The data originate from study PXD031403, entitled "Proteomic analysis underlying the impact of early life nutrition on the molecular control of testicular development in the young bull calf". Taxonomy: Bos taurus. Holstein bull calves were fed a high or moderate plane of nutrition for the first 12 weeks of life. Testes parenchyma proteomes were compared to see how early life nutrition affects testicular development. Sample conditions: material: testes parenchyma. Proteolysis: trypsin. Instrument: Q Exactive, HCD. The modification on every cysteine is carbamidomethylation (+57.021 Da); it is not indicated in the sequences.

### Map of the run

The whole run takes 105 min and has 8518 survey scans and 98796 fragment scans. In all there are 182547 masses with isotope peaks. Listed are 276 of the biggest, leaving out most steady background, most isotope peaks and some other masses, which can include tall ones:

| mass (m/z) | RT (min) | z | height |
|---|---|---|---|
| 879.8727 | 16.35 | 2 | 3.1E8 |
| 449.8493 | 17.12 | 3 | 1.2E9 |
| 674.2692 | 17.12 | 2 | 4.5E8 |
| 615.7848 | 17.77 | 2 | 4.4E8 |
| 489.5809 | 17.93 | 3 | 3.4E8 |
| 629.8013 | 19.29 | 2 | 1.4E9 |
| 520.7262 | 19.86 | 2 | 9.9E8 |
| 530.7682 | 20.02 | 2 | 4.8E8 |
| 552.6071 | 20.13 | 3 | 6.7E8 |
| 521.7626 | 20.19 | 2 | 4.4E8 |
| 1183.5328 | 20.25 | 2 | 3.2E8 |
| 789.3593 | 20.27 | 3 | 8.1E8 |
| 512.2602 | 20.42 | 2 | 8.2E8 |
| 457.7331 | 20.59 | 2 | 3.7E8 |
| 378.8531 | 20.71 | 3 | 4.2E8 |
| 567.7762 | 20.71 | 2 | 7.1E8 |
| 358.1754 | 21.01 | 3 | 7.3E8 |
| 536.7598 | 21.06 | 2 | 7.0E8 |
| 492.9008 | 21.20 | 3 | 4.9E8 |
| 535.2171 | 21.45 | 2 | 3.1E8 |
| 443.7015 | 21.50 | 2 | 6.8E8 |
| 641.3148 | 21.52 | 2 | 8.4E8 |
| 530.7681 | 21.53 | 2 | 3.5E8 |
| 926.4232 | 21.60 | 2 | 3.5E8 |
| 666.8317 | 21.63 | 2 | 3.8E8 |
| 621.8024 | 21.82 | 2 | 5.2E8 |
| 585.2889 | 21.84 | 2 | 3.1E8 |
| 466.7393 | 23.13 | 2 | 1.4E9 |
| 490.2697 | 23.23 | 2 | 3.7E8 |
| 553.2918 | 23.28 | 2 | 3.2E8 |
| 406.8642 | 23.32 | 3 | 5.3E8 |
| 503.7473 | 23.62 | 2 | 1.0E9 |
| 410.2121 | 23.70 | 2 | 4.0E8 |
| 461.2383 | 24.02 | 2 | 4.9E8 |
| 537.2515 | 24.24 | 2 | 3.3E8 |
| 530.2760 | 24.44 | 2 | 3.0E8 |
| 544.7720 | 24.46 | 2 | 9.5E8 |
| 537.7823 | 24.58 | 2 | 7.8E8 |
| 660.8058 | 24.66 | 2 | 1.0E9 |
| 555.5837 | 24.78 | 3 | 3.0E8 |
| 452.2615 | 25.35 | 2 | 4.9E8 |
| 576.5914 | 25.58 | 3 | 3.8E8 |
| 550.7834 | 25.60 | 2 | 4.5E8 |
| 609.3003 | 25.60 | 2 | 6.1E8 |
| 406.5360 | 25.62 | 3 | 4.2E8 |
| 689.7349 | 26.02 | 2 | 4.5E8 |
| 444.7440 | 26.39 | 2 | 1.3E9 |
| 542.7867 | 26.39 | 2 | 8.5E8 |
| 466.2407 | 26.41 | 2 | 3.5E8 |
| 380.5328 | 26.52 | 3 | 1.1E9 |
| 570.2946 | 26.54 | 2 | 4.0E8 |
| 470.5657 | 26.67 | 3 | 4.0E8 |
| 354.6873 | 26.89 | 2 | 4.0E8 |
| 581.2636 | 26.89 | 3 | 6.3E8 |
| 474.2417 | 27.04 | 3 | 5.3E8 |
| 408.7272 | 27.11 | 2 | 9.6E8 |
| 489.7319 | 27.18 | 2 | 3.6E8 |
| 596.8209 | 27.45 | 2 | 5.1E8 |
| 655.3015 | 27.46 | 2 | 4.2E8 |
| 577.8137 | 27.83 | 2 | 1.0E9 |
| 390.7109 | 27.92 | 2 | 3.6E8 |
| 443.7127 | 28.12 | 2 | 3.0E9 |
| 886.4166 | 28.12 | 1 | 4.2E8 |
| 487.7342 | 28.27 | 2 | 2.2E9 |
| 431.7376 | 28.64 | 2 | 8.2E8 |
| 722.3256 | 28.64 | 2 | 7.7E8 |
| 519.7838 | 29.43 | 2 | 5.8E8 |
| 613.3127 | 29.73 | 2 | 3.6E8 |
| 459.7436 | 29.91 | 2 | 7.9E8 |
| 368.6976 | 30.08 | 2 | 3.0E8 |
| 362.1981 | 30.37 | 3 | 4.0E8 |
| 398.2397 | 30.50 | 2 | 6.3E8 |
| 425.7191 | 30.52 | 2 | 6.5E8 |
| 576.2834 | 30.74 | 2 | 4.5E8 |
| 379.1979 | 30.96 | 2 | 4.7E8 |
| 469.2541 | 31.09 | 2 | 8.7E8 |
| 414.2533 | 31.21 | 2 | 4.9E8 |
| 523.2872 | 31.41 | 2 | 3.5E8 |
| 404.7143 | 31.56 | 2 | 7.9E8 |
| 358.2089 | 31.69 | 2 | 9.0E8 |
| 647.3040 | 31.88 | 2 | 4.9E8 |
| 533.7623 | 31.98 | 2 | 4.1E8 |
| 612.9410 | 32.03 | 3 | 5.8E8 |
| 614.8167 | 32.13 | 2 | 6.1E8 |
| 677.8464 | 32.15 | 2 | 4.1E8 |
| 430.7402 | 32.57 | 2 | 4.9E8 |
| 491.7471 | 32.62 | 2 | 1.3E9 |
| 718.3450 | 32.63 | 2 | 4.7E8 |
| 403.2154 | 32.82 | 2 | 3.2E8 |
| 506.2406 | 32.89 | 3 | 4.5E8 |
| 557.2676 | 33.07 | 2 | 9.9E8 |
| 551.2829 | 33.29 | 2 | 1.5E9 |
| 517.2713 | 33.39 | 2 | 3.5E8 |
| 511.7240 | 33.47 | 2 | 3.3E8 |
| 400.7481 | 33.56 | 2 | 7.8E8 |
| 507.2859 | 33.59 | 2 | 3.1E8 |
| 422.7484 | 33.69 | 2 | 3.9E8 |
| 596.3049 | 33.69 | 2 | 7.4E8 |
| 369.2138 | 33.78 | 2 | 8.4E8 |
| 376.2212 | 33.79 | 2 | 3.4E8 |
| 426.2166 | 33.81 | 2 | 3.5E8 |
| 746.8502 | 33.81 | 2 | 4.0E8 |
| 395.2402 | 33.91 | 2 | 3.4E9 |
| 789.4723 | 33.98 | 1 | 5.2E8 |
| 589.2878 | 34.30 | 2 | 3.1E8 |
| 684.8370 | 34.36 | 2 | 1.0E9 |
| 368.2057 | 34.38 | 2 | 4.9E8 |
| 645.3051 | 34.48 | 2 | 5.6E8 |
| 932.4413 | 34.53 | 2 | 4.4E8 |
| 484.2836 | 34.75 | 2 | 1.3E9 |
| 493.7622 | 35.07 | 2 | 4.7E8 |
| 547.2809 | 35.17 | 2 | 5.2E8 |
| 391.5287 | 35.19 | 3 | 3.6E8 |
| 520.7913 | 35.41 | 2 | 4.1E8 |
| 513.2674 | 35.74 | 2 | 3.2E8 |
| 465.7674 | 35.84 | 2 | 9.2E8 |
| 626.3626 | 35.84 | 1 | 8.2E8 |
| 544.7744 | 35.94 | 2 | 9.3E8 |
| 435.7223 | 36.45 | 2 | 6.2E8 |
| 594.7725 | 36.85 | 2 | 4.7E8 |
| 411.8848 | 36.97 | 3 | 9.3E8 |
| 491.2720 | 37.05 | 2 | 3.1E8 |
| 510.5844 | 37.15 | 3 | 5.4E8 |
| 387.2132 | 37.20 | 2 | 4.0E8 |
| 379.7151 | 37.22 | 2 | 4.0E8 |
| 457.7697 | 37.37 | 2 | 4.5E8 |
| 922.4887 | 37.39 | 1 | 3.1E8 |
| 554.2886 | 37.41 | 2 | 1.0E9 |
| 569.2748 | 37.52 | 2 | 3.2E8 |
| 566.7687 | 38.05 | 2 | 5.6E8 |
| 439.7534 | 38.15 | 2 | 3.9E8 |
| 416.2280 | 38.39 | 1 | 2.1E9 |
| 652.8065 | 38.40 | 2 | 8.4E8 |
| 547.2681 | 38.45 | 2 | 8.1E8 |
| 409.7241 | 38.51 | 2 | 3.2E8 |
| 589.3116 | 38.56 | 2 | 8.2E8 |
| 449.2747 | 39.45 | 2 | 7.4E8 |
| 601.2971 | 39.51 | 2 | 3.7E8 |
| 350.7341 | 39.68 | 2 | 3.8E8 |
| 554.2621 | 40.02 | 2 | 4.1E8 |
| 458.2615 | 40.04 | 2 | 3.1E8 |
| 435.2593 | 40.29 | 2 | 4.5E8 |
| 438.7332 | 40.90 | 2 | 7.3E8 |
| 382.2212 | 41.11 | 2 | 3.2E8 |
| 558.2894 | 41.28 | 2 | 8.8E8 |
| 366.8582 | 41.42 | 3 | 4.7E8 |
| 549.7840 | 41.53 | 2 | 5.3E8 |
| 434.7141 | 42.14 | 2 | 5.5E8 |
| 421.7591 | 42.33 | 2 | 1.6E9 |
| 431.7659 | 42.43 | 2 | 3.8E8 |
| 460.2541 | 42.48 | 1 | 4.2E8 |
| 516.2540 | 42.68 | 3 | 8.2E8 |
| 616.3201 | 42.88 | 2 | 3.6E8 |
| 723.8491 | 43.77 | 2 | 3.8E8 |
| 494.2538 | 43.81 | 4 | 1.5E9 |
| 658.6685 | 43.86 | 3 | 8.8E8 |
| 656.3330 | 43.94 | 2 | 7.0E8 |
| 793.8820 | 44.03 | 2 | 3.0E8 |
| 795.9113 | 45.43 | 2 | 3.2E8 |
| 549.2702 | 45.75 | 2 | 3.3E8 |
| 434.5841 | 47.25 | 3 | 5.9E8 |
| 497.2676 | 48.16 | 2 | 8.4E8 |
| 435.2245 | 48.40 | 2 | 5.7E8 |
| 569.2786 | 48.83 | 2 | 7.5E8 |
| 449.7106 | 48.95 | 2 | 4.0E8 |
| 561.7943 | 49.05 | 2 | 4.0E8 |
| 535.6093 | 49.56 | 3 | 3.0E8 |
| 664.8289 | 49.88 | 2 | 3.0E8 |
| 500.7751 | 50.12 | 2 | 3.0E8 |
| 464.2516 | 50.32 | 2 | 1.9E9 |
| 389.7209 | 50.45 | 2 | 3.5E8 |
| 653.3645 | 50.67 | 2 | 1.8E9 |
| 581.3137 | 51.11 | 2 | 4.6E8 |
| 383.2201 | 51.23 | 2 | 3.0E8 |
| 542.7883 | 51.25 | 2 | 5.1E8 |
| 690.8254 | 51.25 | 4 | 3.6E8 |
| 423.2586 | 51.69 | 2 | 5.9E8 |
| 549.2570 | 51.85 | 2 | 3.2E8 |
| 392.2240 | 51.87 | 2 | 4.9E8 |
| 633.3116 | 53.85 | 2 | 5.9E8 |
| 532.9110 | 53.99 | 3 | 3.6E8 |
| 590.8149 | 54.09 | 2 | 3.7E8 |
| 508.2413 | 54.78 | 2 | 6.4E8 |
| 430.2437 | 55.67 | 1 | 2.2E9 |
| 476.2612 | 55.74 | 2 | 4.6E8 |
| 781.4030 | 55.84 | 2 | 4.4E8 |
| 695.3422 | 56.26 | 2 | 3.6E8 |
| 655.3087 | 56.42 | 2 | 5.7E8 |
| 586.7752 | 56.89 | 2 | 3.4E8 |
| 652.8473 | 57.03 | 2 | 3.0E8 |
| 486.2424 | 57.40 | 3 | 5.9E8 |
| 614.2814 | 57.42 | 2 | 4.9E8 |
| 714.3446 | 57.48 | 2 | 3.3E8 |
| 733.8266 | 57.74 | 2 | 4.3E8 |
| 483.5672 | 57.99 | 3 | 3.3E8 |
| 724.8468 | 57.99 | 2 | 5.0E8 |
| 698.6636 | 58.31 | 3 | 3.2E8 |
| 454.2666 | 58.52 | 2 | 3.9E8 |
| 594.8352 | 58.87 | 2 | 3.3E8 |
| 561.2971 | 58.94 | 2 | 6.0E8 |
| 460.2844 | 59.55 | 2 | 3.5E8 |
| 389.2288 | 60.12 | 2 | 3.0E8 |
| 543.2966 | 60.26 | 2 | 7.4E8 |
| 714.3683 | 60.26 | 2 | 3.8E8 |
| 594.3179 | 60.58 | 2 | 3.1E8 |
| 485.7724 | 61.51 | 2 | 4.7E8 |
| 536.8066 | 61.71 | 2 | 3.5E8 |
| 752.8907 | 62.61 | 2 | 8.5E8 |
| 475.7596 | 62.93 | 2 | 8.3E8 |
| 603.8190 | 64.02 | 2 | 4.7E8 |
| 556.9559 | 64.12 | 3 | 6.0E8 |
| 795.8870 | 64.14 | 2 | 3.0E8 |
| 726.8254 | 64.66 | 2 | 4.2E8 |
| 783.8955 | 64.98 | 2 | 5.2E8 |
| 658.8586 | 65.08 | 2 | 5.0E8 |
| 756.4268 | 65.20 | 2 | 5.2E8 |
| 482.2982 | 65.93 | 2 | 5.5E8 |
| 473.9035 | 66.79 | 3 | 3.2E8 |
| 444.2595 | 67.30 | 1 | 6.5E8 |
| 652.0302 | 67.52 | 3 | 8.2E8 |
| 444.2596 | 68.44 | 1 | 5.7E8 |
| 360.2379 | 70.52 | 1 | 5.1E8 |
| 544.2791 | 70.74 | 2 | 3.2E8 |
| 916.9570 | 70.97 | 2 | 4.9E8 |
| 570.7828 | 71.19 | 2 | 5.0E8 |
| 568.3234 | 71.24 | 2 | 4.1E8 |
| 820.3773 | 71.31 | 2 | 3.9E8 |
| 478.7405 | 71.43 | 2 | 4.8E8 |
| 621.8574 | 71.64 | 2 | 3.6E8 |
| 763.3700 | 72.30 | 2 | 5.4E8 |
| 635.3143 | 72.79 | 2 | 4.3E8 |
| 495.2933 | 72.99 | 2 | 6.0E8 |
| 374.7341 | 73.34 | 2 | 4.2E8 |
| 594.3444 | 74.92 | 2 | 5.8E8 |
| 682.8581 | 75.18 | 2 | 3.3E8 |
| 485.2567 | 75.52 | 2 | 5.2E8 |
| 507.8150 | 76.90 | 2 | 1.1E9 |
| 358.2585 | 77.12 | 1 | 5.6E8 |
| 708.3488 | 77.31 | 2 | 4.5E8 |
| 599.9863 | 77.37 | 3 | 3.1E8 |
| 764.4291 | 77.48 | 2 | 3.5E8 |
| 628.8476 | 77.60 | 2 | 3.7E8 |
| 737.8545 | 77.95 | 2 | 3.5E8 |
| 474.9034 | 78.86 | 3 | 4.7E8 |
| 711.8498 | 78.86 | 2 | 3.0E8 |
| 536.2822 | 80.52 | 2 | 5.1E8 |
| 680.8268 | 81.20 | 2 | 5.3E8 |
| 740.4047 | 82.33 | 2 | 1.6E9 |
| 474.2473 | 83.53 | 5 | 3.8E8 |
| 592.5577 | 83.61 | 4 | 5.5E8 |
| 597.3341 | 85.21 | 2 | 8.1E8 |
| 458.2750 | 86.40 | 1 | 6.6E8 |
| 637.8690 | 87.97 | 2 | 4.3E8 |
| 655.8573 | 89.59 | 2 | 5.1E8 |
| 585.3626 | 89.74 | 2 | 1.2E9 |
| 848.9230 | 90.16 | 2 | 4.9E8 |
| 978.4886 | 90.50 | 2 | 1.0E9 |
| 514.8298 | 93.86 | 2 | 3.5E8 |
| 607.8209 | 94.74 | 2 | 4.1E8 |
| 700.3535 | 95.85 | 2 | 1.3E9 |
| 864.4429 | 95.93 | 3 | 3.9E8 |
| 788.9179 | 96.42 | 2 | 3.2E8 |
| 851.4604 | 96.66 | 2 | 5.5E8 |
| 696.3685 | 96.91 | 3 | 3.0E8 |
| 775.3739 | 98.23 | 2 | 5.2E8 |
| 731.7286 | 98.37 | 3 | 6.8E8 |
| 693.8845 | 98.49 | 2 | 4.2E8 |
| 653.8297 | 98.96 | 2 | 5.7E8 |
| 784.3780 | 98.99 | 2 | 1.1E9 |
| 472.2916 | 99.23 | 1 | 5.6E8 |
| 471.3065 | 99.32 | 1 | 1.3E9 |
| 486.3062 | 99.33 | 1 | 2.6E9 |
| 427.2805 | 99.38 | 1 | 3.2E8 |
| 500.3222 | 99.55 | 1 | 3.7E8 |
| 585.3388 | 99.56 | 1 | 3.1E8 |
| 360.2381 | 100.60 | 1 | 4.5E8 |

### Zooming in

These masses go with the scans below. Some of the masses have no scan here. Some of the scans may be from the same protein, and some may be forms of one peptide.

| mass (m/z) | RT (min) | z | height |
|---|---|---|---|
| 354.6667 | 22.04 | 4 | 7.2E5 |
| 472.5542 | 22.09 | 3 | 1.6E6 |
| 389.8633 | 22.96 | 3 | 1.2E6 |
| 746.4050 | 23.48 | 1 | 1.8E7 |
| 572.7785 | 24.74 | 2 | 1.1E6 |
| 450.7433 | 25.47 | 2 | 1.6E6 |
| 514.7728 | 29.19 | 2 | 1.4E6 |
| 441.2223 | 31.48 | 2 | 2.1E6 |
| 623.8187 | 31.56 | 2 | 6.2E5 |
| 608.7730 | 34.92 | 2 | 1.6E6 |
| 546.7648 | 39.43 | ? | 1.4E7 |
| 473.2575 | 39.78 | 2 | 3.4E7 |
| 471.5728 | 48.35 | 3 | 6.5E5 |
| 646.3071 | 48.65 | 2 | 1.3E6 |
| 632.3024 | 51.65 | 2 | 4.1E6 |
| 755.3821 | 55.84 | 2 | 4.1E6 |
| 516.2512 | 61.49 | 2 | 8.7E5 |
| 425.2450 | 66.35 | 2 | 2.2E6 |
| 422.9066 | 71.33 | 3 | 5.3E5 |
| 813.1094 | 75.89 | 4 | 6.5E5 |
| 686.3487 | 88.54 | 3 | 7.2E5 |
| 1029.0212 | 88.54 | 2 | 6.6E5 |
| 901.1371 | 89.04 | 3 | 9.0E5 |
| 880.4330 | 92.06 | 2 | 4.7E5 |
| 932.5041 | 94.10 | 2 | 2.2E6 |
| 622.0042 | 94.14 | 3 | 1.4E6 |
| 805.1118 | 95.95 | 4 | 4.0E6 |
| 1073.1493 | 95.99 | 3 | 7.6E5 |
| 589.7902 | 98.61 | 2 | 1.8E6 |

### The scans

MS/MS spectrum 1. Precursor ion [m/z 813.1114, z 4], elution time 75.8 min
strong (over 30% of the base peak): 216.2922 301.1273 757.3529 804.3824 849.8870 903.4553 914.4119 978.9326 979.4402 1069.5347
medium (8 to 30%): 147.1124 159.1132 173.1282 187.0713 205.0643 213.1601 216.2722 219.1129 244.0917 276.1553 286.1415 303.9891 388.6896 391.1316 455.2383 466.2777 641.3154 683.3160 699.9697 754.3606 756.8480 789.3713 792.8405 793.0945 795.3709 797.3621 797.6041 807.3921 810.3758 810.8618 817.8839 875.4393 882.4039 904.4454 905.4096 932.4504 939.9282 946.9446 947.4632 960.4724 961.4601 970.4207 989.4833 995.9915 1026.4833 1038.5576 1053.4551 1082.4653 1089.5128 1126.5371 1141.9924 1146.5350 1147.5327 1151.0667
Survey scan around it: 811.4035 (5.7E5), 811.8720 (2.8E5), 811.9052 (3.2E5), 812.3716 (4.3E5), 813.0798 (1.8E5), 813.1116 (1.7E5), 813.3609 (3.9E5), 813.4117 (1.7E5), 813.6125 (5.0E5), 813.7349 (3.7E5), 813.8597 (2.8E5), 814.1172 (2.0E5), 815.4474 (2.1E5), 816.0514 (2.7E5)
Ions assigned: 147.1124 = y1 +K, 276.1553 = y2 +E, 683.3160 = y12²⁺, 756.8480 = y13²⁺ +F, 849.8870 = y15²⁺ +GE, 914.4119 = y16²⁺ +E, 978.9326 = y17²⁺ +E, 219.1129 = b2 +AF, 455.2383 = b4 +VH, 641.3154 = b5 +W, 804.3824 = b6 +Y, 903.4553 = b7 +V, 960.4724 = b8 +G, 1089.5128 = b9 +E, 1146.5350 = b10 +G, 817.8839 = y15-CH4SO²⁺, 882.4039 = y16-CH4SO²⁺, 970.4207 = y17-NH3²⁺, 244.0917 = int GEG, 286.1415 = int VGE, 757.3529 = y13²⁺+i, 979.4402 = y17²⁺+i, 1147.5327 = b10+i
Ranked matches:
  AFVHWYVGEGM[Oxidation]EEGEFSEAREDM[Oxidation]AALEK, almost certain
Source protein: Tubulin alpha-1B chain (P81947) (or a close relative)

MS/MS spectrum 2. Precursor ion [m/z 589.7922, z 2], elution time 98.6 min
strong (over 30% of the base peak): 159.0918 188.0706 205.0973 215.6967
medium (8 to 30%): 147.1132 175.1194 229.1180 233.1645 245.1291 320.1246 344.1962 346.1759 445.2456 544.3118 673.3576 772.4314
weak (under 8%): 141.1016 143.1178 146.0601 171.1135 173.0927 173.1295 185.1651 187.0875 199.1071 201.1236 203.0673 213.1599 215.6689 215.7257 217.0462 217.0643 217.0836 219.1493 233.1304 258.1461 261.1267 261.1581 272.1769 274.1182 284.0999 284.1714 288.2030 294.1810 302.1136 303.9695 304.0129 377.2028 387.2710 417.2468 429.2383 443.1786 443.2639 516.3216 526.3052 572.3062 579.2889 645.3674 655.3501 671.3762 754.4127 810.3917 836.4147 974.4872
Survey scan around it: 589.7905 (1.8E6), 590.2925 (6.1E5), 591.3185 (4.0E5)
Ions assigned: 205.0973 = y1 +W, 320.1246 = y2 +D, 199.1071 = b2 +TP, 346.1759 = b3 +F, 445.2456 = b4 +V, 544.3118 = b5 +V, 673.3576 = b6 +E, 772.4314 = b7 +V, 974.4872 = b9 +SD, 187.0875 = y1-H2O, 302.1136 = y2-H2O, 526.3052 = b5-H2O, 655.3501 = b6-H2O, 754.4127 = b7-H2O, 171.1135 = a2, 417.2468 = a4, 516.3216 = a5, 344.1962 = int PFV, 443.2639 = int PFVV, 572.3062 = int PFVVE, 671.3762 = int PFVVEV, 159.0918 = immonium W
Ranked matches:
  TPFVVEVSDW, almost certain
Source protein: Peptidyl-prolyl cis-trans isomerase C (PPIC, Q08E11)

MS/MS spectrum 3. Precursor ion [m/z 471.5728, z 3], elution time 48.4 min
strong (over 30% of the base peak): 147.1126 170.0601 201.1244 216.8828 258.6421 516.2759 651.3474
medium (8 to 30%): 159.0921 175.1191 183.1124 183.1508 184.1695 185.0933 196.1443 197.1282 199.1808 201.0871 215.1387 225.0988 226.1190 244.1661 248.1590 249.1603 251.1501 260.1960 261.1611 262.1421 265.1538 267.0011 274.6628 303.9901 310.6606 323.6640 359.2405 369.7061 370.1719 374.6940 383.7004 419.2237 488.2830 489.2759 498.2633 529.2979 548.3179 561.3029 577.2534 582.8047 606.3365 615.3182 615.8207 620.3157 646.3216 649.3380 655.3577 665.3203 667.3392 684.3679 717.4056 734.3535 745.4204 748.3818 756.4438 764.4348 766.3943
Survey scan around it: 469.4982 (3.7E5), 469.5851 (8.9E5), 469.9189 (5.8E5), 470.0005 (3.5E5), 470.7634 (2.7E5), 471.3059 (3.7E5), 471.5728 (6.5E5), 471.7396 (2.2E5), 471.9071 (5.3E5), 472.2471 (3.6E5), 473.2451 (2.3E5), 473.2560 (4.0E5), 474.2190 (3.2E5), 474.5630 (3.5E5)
Ions assigned: 147.1126 = y1 +K, 419.2237 = y4 +GSQ, 516.2759 = y5 +P, 258.6421 = y5²⁺, 734.3535 = y7 +SM, 548.3179 = b5, 274.6628 = b5²⁺, 766.3943 = b7 +MS, 383.7004 = b7²⁺, 498.2633 = y5-H2O, 748.3818 = b7-H2O, 374.6940 = b7-H2O²⁺, 183.1508 = a2, 370.1719 = int PGSQ
Ranked matches:
  PLLHSMSMPGSQK, almost certain
Source protein: Paternally-expressed gene 3 protein (PEG3, Q6H236)

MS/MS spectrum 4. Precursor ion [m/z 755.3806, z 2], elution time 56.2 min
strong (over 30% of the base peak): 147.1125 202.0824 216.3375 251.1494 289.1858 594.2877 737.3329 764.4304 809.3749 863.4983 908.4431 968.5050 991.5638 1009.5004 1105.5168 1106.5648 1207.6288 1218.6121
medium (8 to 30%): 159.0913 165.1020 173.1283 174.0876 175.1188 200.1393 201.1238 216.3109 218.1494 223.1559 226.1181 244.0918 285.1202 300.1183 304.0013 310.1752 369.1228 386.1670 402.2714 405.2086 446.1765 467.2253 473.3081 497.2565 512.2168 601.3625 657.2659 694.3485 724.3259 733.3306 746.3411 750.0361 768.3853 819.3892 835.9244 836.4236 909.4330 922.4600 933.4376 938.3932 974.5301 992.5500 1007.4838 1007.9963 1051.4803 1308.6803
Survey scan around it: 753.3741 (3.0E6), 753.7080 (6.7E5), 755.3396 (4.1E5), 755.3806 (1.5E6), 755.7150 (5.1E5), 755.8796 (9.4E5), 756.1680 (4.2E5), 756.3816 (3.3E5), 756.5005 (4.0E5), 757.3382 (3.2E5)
Ions assigned: 147.1125 = y1 +K, 218.1494 = y2 +A, 289.1858 = y3 +A, 402.2714 = y4 +I, 473.3081 = y5 +A, 601.3625 = y6 +Q, 764.4304 = y7 +Y, 863.4983 = y8 +V, 991.5638 = y9 +Q, 1207.6288 = y11 +TD, 1308.6803 = y12 +T, 202.0824 = b2 +NS, 200.1393 = y2-H2O, 201.1238 = y2-NH3, 974.5301 = y9-NH3, 285.1202 = b3-H2O, 386.1670 = b4-H2O, 174.0876 = a2
Ranked matches:
  NSTTDQVYQAIAAK, almost certain
Source protein: Sorting nexin-27 (SNX27, A5PKA5)

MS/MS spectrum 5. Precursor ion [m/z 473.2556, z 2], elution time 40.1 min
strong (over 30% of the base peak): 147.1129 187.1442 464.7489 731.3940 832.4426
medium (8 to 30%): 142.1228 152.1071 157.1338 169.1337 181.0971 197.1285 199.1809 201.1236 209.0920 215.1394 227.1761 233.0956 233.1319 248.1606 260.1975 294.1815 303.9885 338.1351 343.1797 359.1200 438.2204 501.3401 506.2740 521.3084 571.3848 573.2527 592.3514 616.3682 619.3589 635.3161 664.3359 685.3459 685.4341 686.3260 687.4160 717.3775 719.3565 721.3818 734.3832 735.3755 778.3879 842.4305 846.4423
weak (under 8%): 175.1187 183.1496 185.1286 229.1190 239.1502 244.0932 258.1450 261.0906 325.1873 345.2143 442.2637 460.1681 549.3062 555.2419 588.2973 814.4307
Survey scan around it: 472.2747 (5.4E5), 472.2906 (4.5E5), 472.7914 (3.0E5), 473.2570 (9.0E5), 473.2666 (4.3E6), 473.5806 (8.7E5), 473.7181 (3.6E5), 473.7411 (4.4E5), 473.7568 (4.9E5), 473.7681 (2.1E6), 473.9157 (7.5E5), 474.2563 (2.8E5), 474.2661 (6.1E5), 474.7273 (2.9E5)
Ions assigned: 147.1129 = y1 +K, 260.1975 = y2 +I, 846.4423 = y7, 229.1190 = b2 +VE, 686.3260 = b6, 201.1236 = a2, 464.7489 = p-NH3²⁺
Ranked matches:
  VEPCVTIK, more likely than not
Source protein: Lymphocyte antigen 96 (LY96, P58754), if the peptide is right
Another precursor seems to contribute: LTDDQLIK, charge 2, m/z 473.27; its peaks: 215.1394 = b2, 501.3401 = y4, 573.2527 = b5, 616.3682 = y5, 731.3940 = y6, 832.4426 = y7

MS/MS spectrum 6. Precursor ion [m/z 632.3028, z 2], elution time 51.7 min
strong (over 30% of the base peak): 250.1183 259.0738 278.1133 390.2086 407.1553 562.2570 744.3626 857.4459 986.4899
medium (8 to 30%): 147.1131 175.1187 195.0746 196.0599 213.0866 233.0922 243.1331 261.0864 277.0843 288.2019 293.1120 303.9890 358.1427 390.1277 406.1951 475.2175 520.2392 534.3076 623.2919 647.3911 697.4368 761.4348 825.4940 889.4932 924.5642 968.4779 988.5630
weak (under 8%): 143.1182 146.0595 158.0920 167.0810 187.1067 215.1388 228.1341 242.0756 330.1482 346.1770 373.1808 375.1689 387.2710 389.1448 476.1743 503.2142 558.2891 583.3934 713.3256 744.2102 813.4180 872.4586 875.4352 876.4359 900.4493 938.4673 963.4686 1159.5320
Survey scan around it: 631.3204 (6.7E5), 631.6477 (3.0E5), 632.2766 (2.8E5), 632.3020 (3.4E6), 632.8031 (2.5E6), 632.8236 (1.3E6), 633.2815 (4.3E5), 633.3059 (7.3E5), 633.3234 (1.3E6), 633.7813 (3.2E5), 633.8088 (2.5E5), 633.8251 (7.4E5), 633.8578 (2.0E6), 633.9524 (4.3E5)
Ions assigned: -
Ranked matches: no reliable match
A peptide near this m/z would explain some peaks: EM[Oxidation]VQNLM[Oxidation]VLR, charge 2, m/z 632.82; its peaks: 175.1187 = y1, 277.0843 = b2, 288.2019 = y2, 387.2710 = y3, 534.3076 = y4, 647.3911 = y5, 761.4348 = y6, 889.4932 = y7, 988.5630 = y8

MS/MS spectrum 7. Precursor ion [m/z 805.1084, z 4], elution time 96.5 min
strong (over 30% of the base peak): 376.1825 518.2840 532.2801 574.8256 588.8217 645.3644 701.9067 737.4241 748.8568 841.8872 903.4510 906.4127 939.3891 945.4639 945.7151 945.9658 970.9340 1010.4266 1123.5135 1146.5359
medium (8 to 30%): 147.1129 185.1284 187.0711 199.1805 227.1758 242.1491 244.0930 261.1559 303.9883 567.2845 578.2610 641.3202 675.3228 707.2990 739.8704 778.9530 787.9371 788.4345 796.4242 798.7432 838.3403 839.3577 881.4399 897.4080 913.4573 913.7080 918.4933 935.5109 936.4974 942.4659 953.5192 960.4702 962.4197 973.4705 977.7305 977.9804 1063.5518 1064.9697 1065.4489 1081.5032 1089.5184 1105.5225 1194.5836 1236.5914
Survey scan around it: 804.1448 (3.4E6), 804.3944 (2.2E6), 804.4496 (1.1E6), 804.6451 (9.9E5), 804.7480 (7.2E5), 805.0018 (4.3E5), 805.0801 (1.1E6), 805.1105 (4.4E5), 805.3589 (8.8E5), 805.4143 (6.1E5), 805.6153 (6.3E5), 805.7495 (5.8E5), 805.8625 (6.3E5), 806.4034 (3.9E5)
Relative to scan 1, the neutral mass is about 32.01 Da lighter. Recurring here: that scan's b5, b7, b8, b9, b10 and y1.
Ions assigned: 147.1129 = y1 +K, 567.2845 = y10²⁺, 675.3228 = y12²⁺ +SE, 748.8568 = y13²⁺ +F, 841.8872 = y15²⁺ +GE, 970.9340 = y17²⁺ +EE, 1064.9697 = y19²⁺ +GM, 641.3202 = b5, 903.4510 = b7 +YV, 960.4702 = b8 +G, 1089.5184 = b9 +E, 1146.5359 = b10 +G, 897.4080 = y16-H2O²⁺, 962.4197 = y17-NH3²⁺, 942.4659 = b8-H2O, 244.0930 = int GEG
Ranked matches:
  AFVHWYVGEGMEEGEFSEAREDMAALEK, highly likely
Source protein: Tubulin alpha-1B chain (P81947) (or a close relative)

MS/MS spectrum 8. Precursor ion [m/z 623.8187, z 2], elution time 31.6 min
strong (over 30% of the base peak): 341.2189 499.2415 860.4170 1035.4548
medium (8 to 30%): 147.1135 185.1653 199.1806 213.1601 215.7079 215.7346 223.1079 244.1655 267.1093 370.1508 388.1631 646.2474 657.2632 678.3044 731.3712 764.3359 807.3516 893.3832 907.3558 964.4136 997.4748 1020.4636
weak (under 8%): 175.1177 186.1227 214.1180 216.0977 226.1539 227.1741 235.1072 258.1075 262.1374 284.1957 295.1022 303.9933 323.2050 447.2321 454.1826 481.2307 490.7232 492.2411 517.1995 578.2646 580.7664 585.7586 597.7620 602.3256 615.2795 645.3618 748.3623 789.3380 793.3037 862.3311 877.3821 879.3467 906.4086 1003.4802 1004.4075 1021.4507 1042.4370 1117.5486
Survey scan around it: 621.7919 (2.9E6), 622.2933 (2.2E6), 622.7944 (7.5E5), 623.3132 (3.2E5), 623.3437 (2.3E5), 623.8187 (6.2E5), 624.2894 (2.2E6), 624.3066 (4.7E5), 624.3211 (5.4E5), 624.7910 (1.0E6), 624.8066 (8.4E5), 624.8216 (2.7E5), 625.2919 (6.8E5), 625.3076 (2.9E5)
Ions assigned: 147.1135 = y1 +K, 492.2411 = y5, 678.3044 = y7 +GE, 807.3516 = y8 +E, 906.4086 = y9 +V, 1020.4636 = y10 +N, 227.1741 = b2 +LI, 341.2189 = b3 +N, 789.3380 = y8-H2O, 323.2050 = b3-H2O, 199.1806 = a2
Ranked matches:
  LINVEGEGNSSK, almost certain
Source protein: Coiled-coil domain containing 82 (CCDC82, F1MEZ4)

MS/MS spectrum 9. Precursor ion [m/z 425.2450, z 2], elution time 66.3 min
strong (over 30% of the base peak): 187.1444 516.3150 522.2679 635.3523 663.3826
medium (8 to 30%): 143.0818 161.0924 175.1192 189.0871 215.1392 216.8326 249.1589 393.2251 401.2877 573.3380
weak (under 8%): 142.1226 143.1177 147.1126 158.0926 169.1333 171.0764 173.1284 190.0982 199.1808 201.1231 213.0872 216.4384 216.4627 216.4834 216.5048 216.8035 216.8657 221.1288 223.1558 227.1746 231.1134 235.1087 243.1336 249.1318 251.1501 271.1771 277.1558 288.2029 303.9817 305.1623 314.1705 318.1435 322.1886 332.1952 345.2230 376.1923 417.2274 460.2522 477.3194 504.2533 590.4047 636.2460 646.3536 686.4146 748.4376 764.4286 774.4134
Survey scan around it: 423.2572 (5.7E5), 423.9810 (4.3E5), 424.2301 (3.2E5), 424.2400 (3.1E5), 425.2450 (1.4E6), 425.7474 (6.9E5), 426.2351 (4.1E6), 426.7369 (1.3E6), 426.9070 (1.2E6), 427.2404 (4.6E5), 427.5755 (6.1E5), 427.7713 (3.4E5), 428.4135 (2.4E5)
Ions assigned: 175.1192 = y1 +R, 322.1886 = y2 +F, 393.2251 = y3 +A, 522.2679 = y4 +E, 635.3523 = y5 +L, 748.4376 = y6 +L, 215.1392 = b2 +TL, 158.0926 = y1-NH3, 305.1623 = y2-NH3, 504.2533 = y4-H2O, 187.1444 = a2, 199.1808 = int LL-CO, 227.1746 = int LL, 243.1336 = int LE, 314.1705 = int LEA
Ranked matches:
  TLLEAFR, almost certain
Source protein: Melanoma-associated antigen D4 (MAGED4, A6QLI5)
Another precursor seems to contribute: STFDLLR, charge 2, m/z 426.23; its peaks: 189.0871 = b2, 288.2029 = y2, 401.2877 = y3, 516.3150 = y4, 663.3826 = y5, 764.4286 = y6

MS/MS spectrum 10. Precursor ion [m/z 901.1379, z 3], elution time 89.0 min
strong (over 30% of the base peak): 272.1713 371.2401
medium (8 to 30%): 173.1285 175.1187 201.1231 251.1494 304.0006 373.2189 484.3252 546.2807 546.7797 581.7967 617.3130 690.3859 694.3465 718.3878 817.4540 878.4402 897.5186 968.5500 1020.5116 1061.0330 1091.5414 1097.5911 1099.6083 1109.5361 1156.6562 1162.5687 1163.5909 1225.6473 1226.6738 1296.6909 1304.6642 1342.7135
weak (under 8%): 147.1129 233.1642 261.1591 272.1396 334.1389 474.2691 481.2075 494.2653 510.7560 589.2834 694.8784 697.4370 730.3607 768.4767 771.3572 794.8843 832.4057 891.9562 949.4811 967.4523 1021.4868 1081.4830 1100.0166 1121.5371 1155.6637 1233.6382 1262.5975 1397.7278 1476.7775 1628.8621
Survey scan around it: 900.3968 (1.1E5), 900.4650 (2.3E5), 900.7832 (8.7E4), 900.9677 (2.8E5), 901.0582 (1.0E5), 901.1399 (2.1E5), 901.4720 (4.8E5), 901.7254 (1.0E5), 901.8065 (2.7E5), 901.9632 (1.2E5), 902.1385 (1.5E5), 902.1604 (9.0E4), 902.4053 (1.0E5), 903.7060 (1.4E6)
Ions assigned: 175.1187 = y1 +R, 272.1713 = y2 +P, 371.2401 = y3 +V, 484.3252 = y4 +L, 697.4370 = y6 +NV, 768.4767 = y7 +A, 897.5186 = y8 +E, 968.5500 = y9 +A, 1097.5911 = y10 +E, 1225.6473 = y11 +Q, 1296.6909 = y12 +A, 1397.7278 = y13 +T, 251.1494 = b2 +LH, 878.4402 = b8, 949.4811 = b9 +A, 1020.5116 = b10 +A, 510.7560 = b10²⁺, 1091.5414 = b11 +A, 546.2807 = b11²⁺, 1162.5687 = b12 +A, 581.7967 = b12²⁺, 1233.6382 = b13 +A, 617.3130 = b13²⁺, 1304.6642 = b14 +A, 967.4523 = b20²⁺, 1109.5361 = b23²⁺ +ANV, 694.3465 = b15-H2O²⁺, 730.3607 = b16-NH3²⁺, 546.7797 = b11²⁺+i
Ranked matches:
  LHLQEEGAAAAAAATAQEAEANVLVPR, almost certain
Source protein: Paternally-expressed gene 3 protein (PEG3, Q6H236)

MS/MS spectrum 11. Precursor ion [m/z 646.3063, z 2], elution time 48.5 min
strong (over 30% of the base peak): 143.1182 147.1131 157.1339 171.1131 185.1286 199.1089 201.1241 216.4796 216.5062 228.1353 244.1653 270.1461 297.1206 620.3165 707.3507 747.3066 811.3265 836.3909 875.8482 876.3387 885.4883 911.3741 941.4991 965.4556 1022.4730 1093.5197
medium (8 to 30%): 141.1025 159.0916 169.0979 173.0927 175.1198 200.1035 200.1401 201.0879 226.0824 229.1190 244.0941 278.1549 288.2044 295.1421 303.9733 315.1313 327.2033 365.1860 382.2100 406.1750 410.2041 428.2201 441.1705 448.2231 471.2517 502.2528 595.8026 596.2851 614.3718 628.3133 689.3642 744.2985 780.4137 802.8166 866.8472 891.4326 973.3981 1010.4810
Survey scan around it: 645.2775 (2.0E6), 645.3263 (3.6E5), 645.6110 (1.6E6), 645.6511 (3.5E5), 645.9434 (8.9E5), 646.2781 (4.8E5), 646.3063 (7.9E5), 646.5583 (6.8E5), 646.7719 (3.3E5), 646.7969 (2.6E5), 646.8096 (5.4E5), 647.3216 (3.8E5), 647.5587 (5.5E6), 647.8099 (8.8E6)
Ions assigned: 175.1198 = y1 +R, 620.3165 = y6, 707.3507 = y7 +S, 836.3909 = y8 +E, 1022.4730 = y9 +W, 1093.5197 = y10 +A, 199.1089 = b2 +TP, 270.1461 = b3 +A, 171.1131 = a2, 159.0916 = immonium W
Ranked matches:
  TPAWESPYAGGR, almost certain
Source protein: Paternally-expressed gene 3 protein (PEG3, Q6H236)

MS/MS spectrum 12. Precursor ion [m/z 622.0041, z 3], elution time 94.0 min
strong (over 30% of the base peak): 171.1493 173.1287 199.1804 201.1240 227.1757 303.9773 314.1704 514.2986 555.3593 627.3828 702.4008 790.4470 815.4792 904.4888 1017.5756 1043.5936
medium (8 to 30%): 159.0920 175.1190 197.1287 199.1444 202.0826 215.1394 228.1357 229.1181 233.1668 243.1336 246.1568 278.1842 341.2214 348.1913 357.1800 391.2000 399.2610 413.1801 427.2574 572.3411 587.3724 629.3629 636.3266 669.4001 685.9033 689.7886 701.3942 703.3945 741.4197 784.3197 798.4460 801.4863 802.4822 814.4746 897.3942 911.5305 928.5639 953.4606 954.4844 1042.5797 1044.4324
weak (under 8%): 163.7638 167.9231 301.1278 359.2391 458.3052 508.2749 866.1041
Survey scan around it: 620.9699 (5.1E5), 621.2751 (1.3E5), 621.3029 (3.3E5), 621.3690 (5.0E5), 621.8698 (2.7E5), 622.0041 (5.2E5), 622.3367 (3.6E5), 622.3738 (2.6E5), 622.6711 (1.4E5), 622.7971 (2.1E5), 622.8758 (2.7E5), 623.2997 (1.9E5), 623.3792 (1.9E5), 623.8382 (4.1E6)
Ions assigned: 175.1190 = y1 +R, 246.1568 = y2 +A, 359.2391 = y3 +L, 458.3052 = y4 +V, 555.3593 = y5 +P, 278.1842 = y5²⁺, 669.4001 = y6 +N, 798.4460 = y7 +E, 911.5305 = y8 +L, 227.1757 = b2 +IL, 953.4606 = b8, 199.1804 = a2, 413.1801 = int EPW, 159.0920 = immonium W
Ranked matches:
  ILANEPWELENPVLAR, almost certain
Source protein: Melanoma-associated antigen D4 (MAGED4, A6QLI5)
Another precursor seems to contribute: VVDIIDQLVAR, charge 2, m/z 620.87; its peaks: 199.1444 = b2, 314.1704 = b3, 427.2574 = b4, 701.3942 = y6, 814.4746 = y7

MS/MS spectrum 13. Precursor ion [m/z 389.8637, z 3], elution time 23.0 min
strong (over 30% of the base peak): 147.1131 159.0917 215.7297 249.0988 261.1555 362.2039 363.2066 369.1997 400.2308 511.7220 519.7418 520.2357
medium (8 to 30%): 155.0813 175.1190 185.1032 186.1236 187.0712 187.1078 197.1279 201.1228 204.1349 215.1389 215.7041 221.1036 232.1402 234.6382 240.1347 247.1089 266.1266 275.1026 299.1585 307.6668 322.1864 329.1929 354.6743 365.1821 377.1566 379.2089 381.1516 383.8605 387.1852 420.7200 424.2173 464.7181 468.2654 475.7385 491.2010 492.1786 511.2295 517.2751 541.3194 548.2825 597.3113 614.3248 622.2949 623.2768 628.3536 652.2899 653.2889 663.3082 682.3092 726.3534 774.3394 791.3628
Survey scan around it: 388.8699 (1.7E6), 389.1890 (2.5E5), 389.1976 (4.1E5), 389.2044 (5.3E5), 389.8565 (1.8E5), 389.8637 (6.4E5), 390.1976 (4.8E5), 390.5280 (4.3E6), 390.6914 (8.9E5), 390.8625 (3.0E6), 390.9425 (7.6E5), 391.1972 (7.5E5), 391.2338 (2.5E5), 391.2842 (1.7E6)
Ions assigned: 175.1190 = y1 +R, 232.1402 = y2 +G, 369.1997 = y3 +H, 185.1032 = y3²⁺, 468.2654 = y4 +V, 234.6382 = y4²⁺, 597.3113 = y5 +E, 299.1585 = y5²⁺, 726.3534 = y6 +E, 354.6743 = y6-H2O²⁺, 475.7385 = y8-H2O²⁺, 424.2173 = b4-H2O, 682.3092 = b6-H2O, 383.8605 = p-H2O³⁺
Ranked matches:
  QAELEEVHGR, almost certain
Source protein: Centrosomal protein 131 (CEP131, A0A3Q1M407)

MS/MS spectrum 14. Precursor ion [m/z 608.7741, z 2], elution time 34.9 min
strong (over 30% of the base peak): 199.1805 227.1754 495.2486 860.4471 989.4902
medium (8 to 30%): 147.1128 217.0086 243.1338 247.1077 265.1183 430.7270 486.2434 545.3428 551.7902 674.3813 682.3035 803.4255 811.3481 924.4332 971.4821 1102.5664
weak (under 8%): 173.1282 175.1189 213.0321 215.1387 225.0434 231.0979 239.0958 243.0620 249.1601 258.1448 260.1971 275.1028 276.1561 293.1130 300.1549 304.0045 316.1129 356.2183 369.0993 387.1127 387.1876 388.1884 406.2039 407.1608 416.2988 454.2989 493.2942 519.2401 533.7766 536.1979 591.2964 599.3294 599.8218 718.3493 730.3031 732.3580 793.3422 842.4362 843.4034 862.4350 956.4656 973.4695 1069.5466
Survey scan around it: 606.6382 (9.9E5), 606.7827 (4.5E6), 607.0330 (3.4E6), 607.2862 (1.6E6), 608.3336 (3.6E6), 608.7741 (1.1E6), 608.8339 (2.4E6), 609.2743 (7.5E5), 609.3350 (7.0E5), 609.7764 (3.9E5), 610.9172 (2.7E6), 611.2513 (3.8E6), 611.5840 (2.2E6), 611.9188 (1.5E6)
Ions assigned: 147.1128 = y1 +K, 276.1561 = y2 +E, 519.2401 = y4 +NE, 682.3035 = y5 +Y, 811.3481 = y6 +E, 924.4332 = y7 +L, 293.1130 = b2 +EY, 258.1448 = y2-H2O, 387.1876 = y3-H2O, 793.3422 = y6-H2O, 275.1028 = b2-H2O, 388.1884 = b3-H2O, 265.1183 = a2
Ranked matches:
  EYLEYNEEK, almost certain
Source protein: STAM-binding protein (STAMBP, F6PXF3)

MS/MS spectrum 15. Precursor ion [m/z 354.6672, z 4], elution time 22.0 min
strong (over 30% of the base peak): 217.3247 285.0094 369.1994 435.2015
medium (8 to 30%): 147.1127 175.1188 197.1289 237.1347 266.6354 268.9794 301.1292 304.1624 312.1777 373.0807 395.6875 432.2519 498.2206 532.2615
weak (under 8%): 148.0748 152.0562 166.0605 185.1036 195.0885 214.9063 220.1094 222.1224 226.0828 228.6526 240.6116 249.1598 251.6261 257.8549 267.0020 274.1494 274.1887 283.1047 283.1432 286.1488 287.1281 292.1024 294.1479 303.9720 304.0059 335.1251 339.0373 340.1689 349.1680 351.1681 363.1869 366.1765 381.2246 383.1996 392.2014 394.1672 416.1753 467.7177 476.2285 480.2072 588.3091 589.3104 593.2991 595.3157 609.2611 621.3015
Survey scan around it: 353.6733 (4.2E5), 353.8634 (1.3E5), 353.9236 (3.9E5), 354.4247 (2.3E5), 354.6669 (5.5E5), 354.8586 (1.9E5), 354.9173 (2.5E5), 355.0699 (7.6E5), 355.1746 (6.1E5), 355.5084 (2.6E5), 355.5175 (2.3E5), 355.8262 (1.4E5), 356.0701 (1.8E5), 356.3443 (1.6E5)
Ions assigned: 175.1188 = y1 +R, 312.1777 = y2 +H, 369.1994 = y3 +G, 185.1036 = y3²⁺, 532.2615 = y4 +Y, 266.6354 = y4²⁺, 340.1689 = y5²⁺ +F, 237.1347 = b2 +VH, 366.1765 = b3 +E, 609.2611 = b5 +QD, 395.6875 = y6-NH3²⁺, 476.2285 = b4-H2O
Ranked matches:
  VHEQDQFYGHR, almost certain
Source protein: Paternally-expressed gene 3 protein (PEG3, Q6H236)

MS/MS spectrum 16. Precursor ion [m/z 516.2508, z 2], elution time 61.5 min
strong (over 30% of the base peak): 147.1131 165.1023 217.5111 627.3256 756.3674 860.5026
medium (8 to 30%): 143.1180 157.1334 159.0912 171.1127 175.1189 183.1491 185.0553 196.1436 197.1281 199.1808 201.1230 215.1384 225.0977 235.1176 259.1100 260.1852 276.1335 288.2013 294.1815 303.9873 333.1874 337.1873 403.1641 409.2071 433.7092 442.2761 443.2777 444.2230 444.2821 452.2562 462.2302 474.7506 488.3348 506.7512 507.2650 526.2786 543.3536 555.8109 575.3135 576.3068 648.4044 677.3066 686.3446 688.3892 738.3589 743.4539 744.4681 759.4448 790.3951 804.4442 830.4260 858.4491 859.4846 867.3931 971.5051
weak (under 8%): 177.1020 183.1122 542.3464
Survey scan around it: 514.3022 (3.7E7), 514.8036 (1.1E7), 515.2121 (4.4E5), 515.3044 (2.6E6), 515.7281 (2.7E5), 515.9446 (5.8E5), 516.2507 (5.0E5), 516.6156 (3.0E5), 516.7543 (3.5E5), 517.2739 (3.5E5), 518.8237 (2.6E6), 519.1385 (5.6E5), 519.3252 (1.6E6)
Ions assigned: 175.1189 = y1 +R, 526.2786 = y4 +GFF, 627.3256 = y5 +T, 756.3674 = y6 +E, 276.1335 = b2 +FQ, 738.3589 = y6-H2O, 867.3931 = y7-NH3, 433.7092 = y7-H2O²⁺, 259.1100 = b2-NH3
Ranked matches:
  FQETGFFR, almost certain
Source protein: STAM-binding protein (STAMBP, F6PXF3)

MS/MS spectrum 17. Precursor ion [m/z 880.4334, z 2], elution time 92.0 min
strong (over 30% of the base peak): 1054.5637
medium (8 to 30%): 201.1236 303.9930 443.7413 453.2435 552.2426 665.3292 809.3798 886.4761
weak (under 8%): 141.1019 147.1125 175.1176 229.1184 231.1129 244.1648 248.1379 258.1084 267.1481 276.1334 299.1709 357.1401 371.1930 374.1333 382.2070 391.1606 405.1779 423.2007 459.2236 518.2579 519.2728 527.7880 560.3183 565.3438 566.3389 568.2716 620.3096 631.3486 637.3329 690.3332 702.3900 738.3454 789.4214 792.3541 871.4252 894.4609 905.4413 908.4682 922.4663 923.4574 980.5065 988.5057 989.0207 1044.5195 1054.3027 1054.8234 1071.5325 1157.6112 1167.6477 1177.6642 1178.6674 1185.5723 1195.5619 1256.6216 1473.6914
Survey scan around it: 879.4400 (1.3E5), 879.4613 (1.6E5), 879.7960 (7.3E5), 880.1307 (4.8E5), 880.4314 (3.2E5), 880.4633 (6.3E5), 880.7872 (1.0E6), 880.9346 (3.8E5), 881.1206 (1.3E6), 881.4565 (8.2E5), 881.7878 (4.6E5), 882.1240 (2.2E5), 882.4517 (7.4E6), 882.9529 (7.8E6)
Ions assigned: 147.1125 = y1 +K, 244.1648 = y2 +P, 519.2728 = y5 +SST, 908.4682 = y8 +ELF, 1071.5325 = y9 +Y, 1185.5723 = y10 +N, 1256.6216 = y11 +A, 276.1334 = b2 +QF, 391.1606 = b3 +D, 374.1333 = b3-NH3, 248.1379 = a2, 871.4252 = p-H2O²⁺
Ranked matches:
  QFDIANYELFSSTPK, highly likely
Source protein: SUN domain containing ossification factor (SUCO, A0A3Q1MP74)

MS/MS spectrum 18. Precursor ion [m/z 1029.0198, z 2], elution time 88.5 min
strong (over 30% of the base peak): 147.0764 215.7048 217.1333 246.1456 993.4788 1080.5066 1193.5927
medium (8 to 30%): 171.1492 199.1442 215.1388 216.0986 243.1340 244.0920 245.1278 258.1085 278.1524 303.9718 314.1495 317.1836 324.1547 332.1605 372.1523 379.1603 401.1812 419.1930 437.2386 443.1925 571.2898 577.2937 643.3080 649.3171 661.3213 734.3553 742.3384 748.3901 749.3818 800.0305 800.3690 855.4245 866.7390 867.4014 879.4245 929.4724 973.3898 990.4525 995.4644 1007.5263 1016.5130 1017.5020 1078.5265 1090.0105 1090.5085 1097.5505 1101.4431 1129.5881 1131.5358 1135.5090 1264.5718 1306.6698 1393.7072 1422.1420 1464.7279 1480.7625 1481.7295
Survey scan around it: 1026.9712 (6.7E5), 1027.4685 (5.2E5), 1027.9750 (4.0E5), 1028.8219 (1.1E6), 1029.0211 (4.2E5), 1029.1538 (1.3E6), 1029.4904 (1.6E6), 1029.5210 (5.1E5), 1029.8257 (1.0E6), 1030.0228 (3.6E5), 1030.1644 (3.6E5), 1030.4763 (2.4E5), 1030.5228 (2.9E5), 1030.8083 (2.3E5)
Ions assigned: 278.1524 = y2 +MK, 749.3818 = y7, 993.4788 = y9 +PM[Oxidation], 1080.5066 = y10 +S, 1193.5927 = y11 +L, 1306.6698 = y12 +L, 1393.7072 = y13 +S, 1480.7625 = y14 +S, 199.1442 = b2 +VV, 577.2937 = b5 +SQY, 929.4724 = y9-CH4SO, 1016.5130 = y10-CH4SO, 1129.5881 = y11-CH4SO, 171.1492 = a2, 379.1603 = int SQY
Ranked matches:
  VVSQYSSLLSPM[Oxidation]SVDAVMK, almost certain
Source protein: T-complex protein 1 subunit delta (CCT4, Q2T9X2)

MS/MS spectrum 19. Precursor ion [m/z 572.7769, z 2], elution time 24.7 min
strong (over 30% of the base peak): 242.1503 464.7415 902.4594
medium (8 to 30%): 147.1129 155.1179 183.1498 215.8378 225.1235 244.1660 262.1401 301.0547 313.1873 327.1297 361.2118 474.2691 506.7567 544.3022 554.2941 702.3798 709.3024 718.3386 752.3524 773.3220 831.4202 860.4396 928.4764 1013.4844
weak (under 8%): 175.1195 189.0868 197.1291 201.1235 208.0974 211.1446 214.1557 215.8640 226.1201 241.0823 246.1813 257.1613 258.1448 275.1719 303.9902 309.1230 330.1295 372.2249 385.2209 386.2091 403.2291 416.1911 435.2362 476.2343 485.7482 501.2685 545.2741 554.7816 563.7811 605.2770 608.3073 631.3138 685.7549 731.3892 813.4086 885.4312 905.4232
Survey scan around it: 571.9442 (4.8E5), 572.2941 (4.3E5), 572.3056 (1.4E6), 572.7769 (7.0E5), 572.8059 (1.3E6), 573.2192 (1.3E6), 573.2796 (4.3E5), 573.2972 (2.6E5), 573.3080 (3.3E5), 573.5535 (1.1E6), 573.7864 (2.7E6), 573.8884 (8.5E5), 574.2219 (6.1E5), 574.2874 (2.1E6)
Ions assigned: 147.1129 = y1 +K, 244.1660 = y2 +P, 718.3386 = y7, 831.4202 = y8 +L, 928.4764 = y9 +P, 464.7415 = y9²⁺, 813.4086 = y8-H2O, 506.7567 = y10-NH3²⁺, 189.0868 = a2
Ranked matches:
  DTPLSSEGNPK, almost certain
Source protein: Transcription factor 20 (TCF20, A0AAA9TL18)

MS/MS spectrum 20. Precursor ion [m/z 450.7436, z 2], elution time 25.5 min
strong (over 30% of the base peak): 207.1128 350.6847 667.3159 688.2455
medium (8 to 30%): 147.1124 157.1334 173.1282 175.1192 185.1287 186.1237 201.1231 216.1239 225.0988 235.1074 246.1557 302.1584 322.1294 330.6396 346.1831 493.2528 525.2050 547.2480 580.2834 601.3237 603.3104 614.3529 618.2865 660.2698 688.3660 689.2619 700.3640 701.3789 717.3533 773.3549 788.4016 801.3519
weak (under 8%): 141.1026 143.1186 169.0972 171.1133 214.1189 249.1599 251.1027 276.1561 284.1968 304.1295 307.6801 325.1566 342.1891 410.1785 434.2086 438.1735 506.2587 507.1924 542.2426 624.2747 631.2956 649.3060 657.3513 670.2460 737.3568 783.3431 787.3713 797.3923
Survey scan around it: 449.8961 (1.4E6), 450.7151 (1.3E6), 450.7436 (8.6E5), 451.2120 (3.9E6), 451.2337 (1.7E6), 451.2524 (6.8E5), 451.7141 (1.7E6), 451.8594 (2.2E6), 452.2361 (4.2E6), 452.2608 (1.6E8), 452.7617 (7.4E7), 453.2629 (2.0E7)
Ions assigned: 175.1192 = y1 +R, 506.2587 = y4 +TTE, 603.3104 = y5 +P, 302.1584 = y5²⁺, 700.3640 = y6 +P, 350.6847 = y6²⁺, 201.1231 = b2 +LS, 173.1282 = a2
Ranked matches:
  LSPPTTER, about even
Source protein: Small ribosomal subunit protein mS35 (MRPS35, Q2YDF6), if the peptide is right

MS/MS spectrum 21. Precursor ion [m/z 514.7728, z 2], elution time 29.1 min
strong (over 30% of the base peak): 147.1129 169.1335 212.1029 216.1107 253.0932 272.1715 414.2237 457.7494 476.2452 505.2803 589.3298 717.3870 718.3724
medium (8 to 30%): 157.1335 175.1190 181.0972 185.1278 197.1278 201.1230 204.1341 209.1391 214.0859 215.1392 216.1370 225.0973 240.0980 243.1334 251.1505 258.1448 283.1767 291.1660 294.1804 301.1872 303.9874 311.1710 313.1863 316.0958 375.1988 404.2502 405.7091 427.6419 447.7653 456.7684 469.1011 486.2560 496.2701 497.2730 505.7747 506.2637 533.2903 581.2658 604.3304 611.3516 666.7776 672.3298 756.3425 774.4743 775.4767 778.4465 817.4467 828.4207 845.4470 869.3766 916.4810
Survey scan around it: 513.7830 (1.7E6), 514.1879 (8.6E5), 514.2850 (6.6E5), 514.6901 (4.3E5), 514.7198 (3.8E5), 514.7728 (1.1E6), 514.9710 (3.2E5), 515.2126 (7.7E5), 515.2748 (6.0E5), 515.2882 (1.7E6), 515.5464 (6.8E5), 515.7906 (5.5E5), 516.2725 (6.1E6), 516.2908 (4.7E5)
Ions assigned: 147.1129 = y1 +K, 204.1341 = y2 +G, 291.1660 = y3 +S, 404.2502 = y4 +L, 533.2903 = y5 +E, 604.3304 = y6 +A, 718.3724 = y7 +N, 817.4467 = y8 +V, 457.7494 = y9²⁺ +P, 486.2560 = y10²⁺ +G, 212.1029 = b3 +GGP, 311.1710 = b4 +V, 258.1448 = y5-H2O²⁺, 283.1767 = a4, 506.2637 = p-NH3²⁺
Ranked matches:
  GGPVNAELSGK, almost certain
Source protein: SUN domain containing ossification factor (SUCO, A0A3Q1MP74)
Another precursor seems to contribute: LAQQLTAER, charge 2, m/z 515.29; its peaks: 175.1190 = y1, 185.1278 = b2, 313.1863 = b3, 375.1988 = y3, 476.2452 = y4, 589.3298 = y5, 717.3870 = y6, 845.4470 = y7, 916.4810 = y8

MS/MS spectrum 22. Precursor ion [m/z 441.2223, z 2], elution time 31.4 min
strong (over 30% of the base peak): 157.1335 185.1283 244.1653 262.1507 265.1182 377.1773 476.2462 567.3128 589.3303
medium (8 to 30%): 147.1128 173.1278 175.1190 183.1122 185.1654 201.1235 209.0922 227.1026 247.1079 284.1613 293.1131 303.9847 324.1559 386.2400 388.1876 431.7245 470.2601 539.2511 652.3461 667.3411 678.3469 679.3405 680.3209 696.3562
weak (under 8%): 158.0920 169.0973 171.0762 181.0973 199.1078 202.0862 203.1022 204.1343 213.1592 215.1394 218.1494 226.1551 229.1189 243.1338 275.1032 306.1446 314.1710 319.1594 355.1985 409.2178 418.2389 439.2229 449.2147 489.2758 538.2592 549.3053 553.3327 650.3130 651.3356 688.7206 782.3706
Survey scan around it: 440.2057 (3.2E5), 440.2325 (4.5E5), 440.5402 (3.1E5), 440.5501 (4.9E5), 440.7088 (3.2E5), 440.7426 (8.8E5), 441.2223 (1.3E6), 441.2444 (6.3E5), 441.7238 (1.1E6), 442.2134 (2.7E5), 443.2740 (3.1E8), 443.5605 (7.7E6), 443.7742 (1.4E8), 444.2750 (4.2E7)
Ions assigned: 175.1190 = y1 +R, 262.1507 = y2 +S, 377.1773 = y3 +D, 476.2462 = y4 +V, 589.3303 = y5 +L, 293.1131 = b2 +EY, 158.0920 = y1-NH3, 275.1032 = b2-H2O, 388.1876 = b3-H2O, 265.1182 = a2
Ranked matches:
  EYLVDSR, almost certain
Source protein: Paternally-expressed gene 3 protein (PEG3, Q6H236)

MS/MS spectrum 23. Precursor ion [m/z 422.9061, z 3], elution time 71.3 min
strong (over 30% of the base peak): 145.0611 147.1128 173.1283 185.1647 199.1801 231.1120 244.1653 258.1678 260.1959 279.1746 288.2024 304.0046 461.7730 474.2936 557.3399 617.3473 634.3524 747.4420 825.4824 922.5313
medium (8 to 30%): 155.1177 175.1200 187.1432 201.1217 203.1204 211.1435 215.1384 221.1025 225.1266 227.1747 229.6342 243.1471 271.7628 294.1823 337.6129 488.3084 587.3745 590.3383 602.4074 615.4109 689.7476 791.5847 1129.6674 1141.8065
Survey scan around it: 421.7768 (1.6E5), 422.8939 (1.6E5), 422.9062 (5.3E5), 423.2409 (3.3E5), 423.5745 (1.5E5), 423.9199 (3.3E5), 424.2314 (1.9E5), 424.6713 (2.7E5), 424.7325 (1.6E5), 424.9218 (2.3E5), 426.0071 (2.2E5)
Ions assigned: 147.1128 = y1 +K, 260.1959 = y2 +I, 187.1432 = y3²⁺ +I, 488.3084 = y4 +D, 825.4824 = y7 +SLH, 922.5313 = y8 +P, 461.7730 = y8²⁺, 590.3383 = y11²⁺ +GSL, 145.0611 = b2 +SG
Ranked matches:
  SGSLPSLHDIIK, almost certain
Source protein: SUN domain containing ossification factor (SUCO, A0A3Q1MP74)

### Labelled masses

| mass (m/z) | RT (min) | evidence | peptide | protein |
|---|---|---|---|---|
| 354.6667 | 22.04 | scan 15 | VHEQDQFYGHR | PEG3 |
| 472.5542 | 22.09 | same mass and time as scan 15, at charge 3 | VHEQDQFYGHR | PEG3 |
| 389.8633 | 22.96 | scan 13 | QAELEEVHGR | CEP131 |
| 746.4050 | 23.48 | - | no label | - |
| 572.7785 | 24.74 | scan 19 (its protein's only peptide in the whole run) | DTPLSSEGNPK | TCF20 (rests on one peptide) |
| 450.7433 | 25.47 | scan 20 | LSPPTTER (uncertain) | MRPS35, if the peptide is right |
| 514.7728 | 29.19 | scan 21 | GGPVNAELSGK | SUCO |
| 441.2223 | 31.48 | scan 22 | EYLVDSR | PEG3 |
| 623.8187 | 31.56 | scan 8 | LINVEGEGNSSK | CCDC82 |
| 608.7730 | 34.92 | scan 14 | EYLEYNEEK | STAMBP |
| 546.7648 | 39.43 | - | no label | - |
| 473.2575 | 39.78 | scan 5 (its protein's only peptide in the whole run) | VEPCVTIK (uncertain) | LY96, if the peptide is right (rests on one peptide) |
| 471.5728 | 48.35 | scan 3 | PLLHSMSMPGSQK | PEG3 |
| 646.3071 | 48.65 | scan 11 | TPAWESPYAGGR | PEG3 |
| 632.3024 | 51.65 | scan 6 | no label | - |
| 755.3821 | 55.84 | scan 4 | NSTTDQVYQAIAAK | SNX27 |
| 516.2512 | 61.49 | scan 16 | FQETGFFR | STAMBP |
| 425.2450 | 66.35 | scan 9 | TLLEAFR | MAGED4 |
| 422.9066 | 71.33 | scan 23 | SGSLPSLHDIIK | SUCO |
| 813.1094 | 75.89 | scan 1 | AFVHWYVGEGM[Oxidation]EEGEFSEAREDM[Oxidation]AALEK | Tubulin alpha-1B chain (P81947) (or a close relative) |
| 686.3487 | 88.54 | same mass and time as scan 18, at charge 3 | VVSQYSSLLSPM[Oxidation]SVDAVMK | CCT4 |
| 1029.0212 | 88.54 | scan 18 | VVSQYSSLLSPM[Oxidation]SVDAVMK | CCT4 |
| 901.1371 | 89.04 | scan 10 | LHLQEEGAAAAAAATAQEAEANVLVPR | PEG3 |
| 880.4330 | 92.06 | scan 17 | QFDIANYELFSSTPK | SUCO |
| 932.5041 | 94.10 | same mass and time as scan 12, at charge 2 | ILANEPWELENPVLAR | MAGED4 |
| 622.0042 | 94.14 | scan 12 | ILANEPWELENPVLAR | MAGED4 |
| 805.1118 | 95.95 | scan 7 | AFVHWYVGEGMEEGEFSEAREDMAALEK | Tubulin alpha-1B chain (P81947) (or a close relative) |
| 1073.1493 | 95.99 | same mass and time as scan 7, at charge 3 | AFVHWYVGEGMEEGEFSEAREDMAALEK | Tubulin alpha-1B chain (P81947) (or a close relative) |
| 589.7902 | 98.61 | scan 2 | TPFVVEVSDW | PPIC |

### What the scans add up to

- Scans 3, 10, 11, 15 and 22: 5 peptides of Paternally-expressed gene 3 protein (PEG3, Q6H236). These scans cover residues 704-716, 790-801, 1949-1955, 2001-2011 and 2169-2195 of its 2387 residues.
- Scans 9 and 12: 2 peptides of Melanoma-associated antigen D4 (MAGED4, A6QLI5). These scans cover residues 68-90 of its 740 residues.
- Scans 14 and 16: 2 peptides of STAM-binding protein (STAMBP, F6PXF3). These scans cover residues 139-147 and 392-399 of its 445 residues.
- Scans 17, 21 and 23: 3 peptides of SUN domain containing ossification factor (SUCO, A0A3Q1MP74). These scans cover residues 61-71, 364-378 and 1223-1234 of its 1253 residues.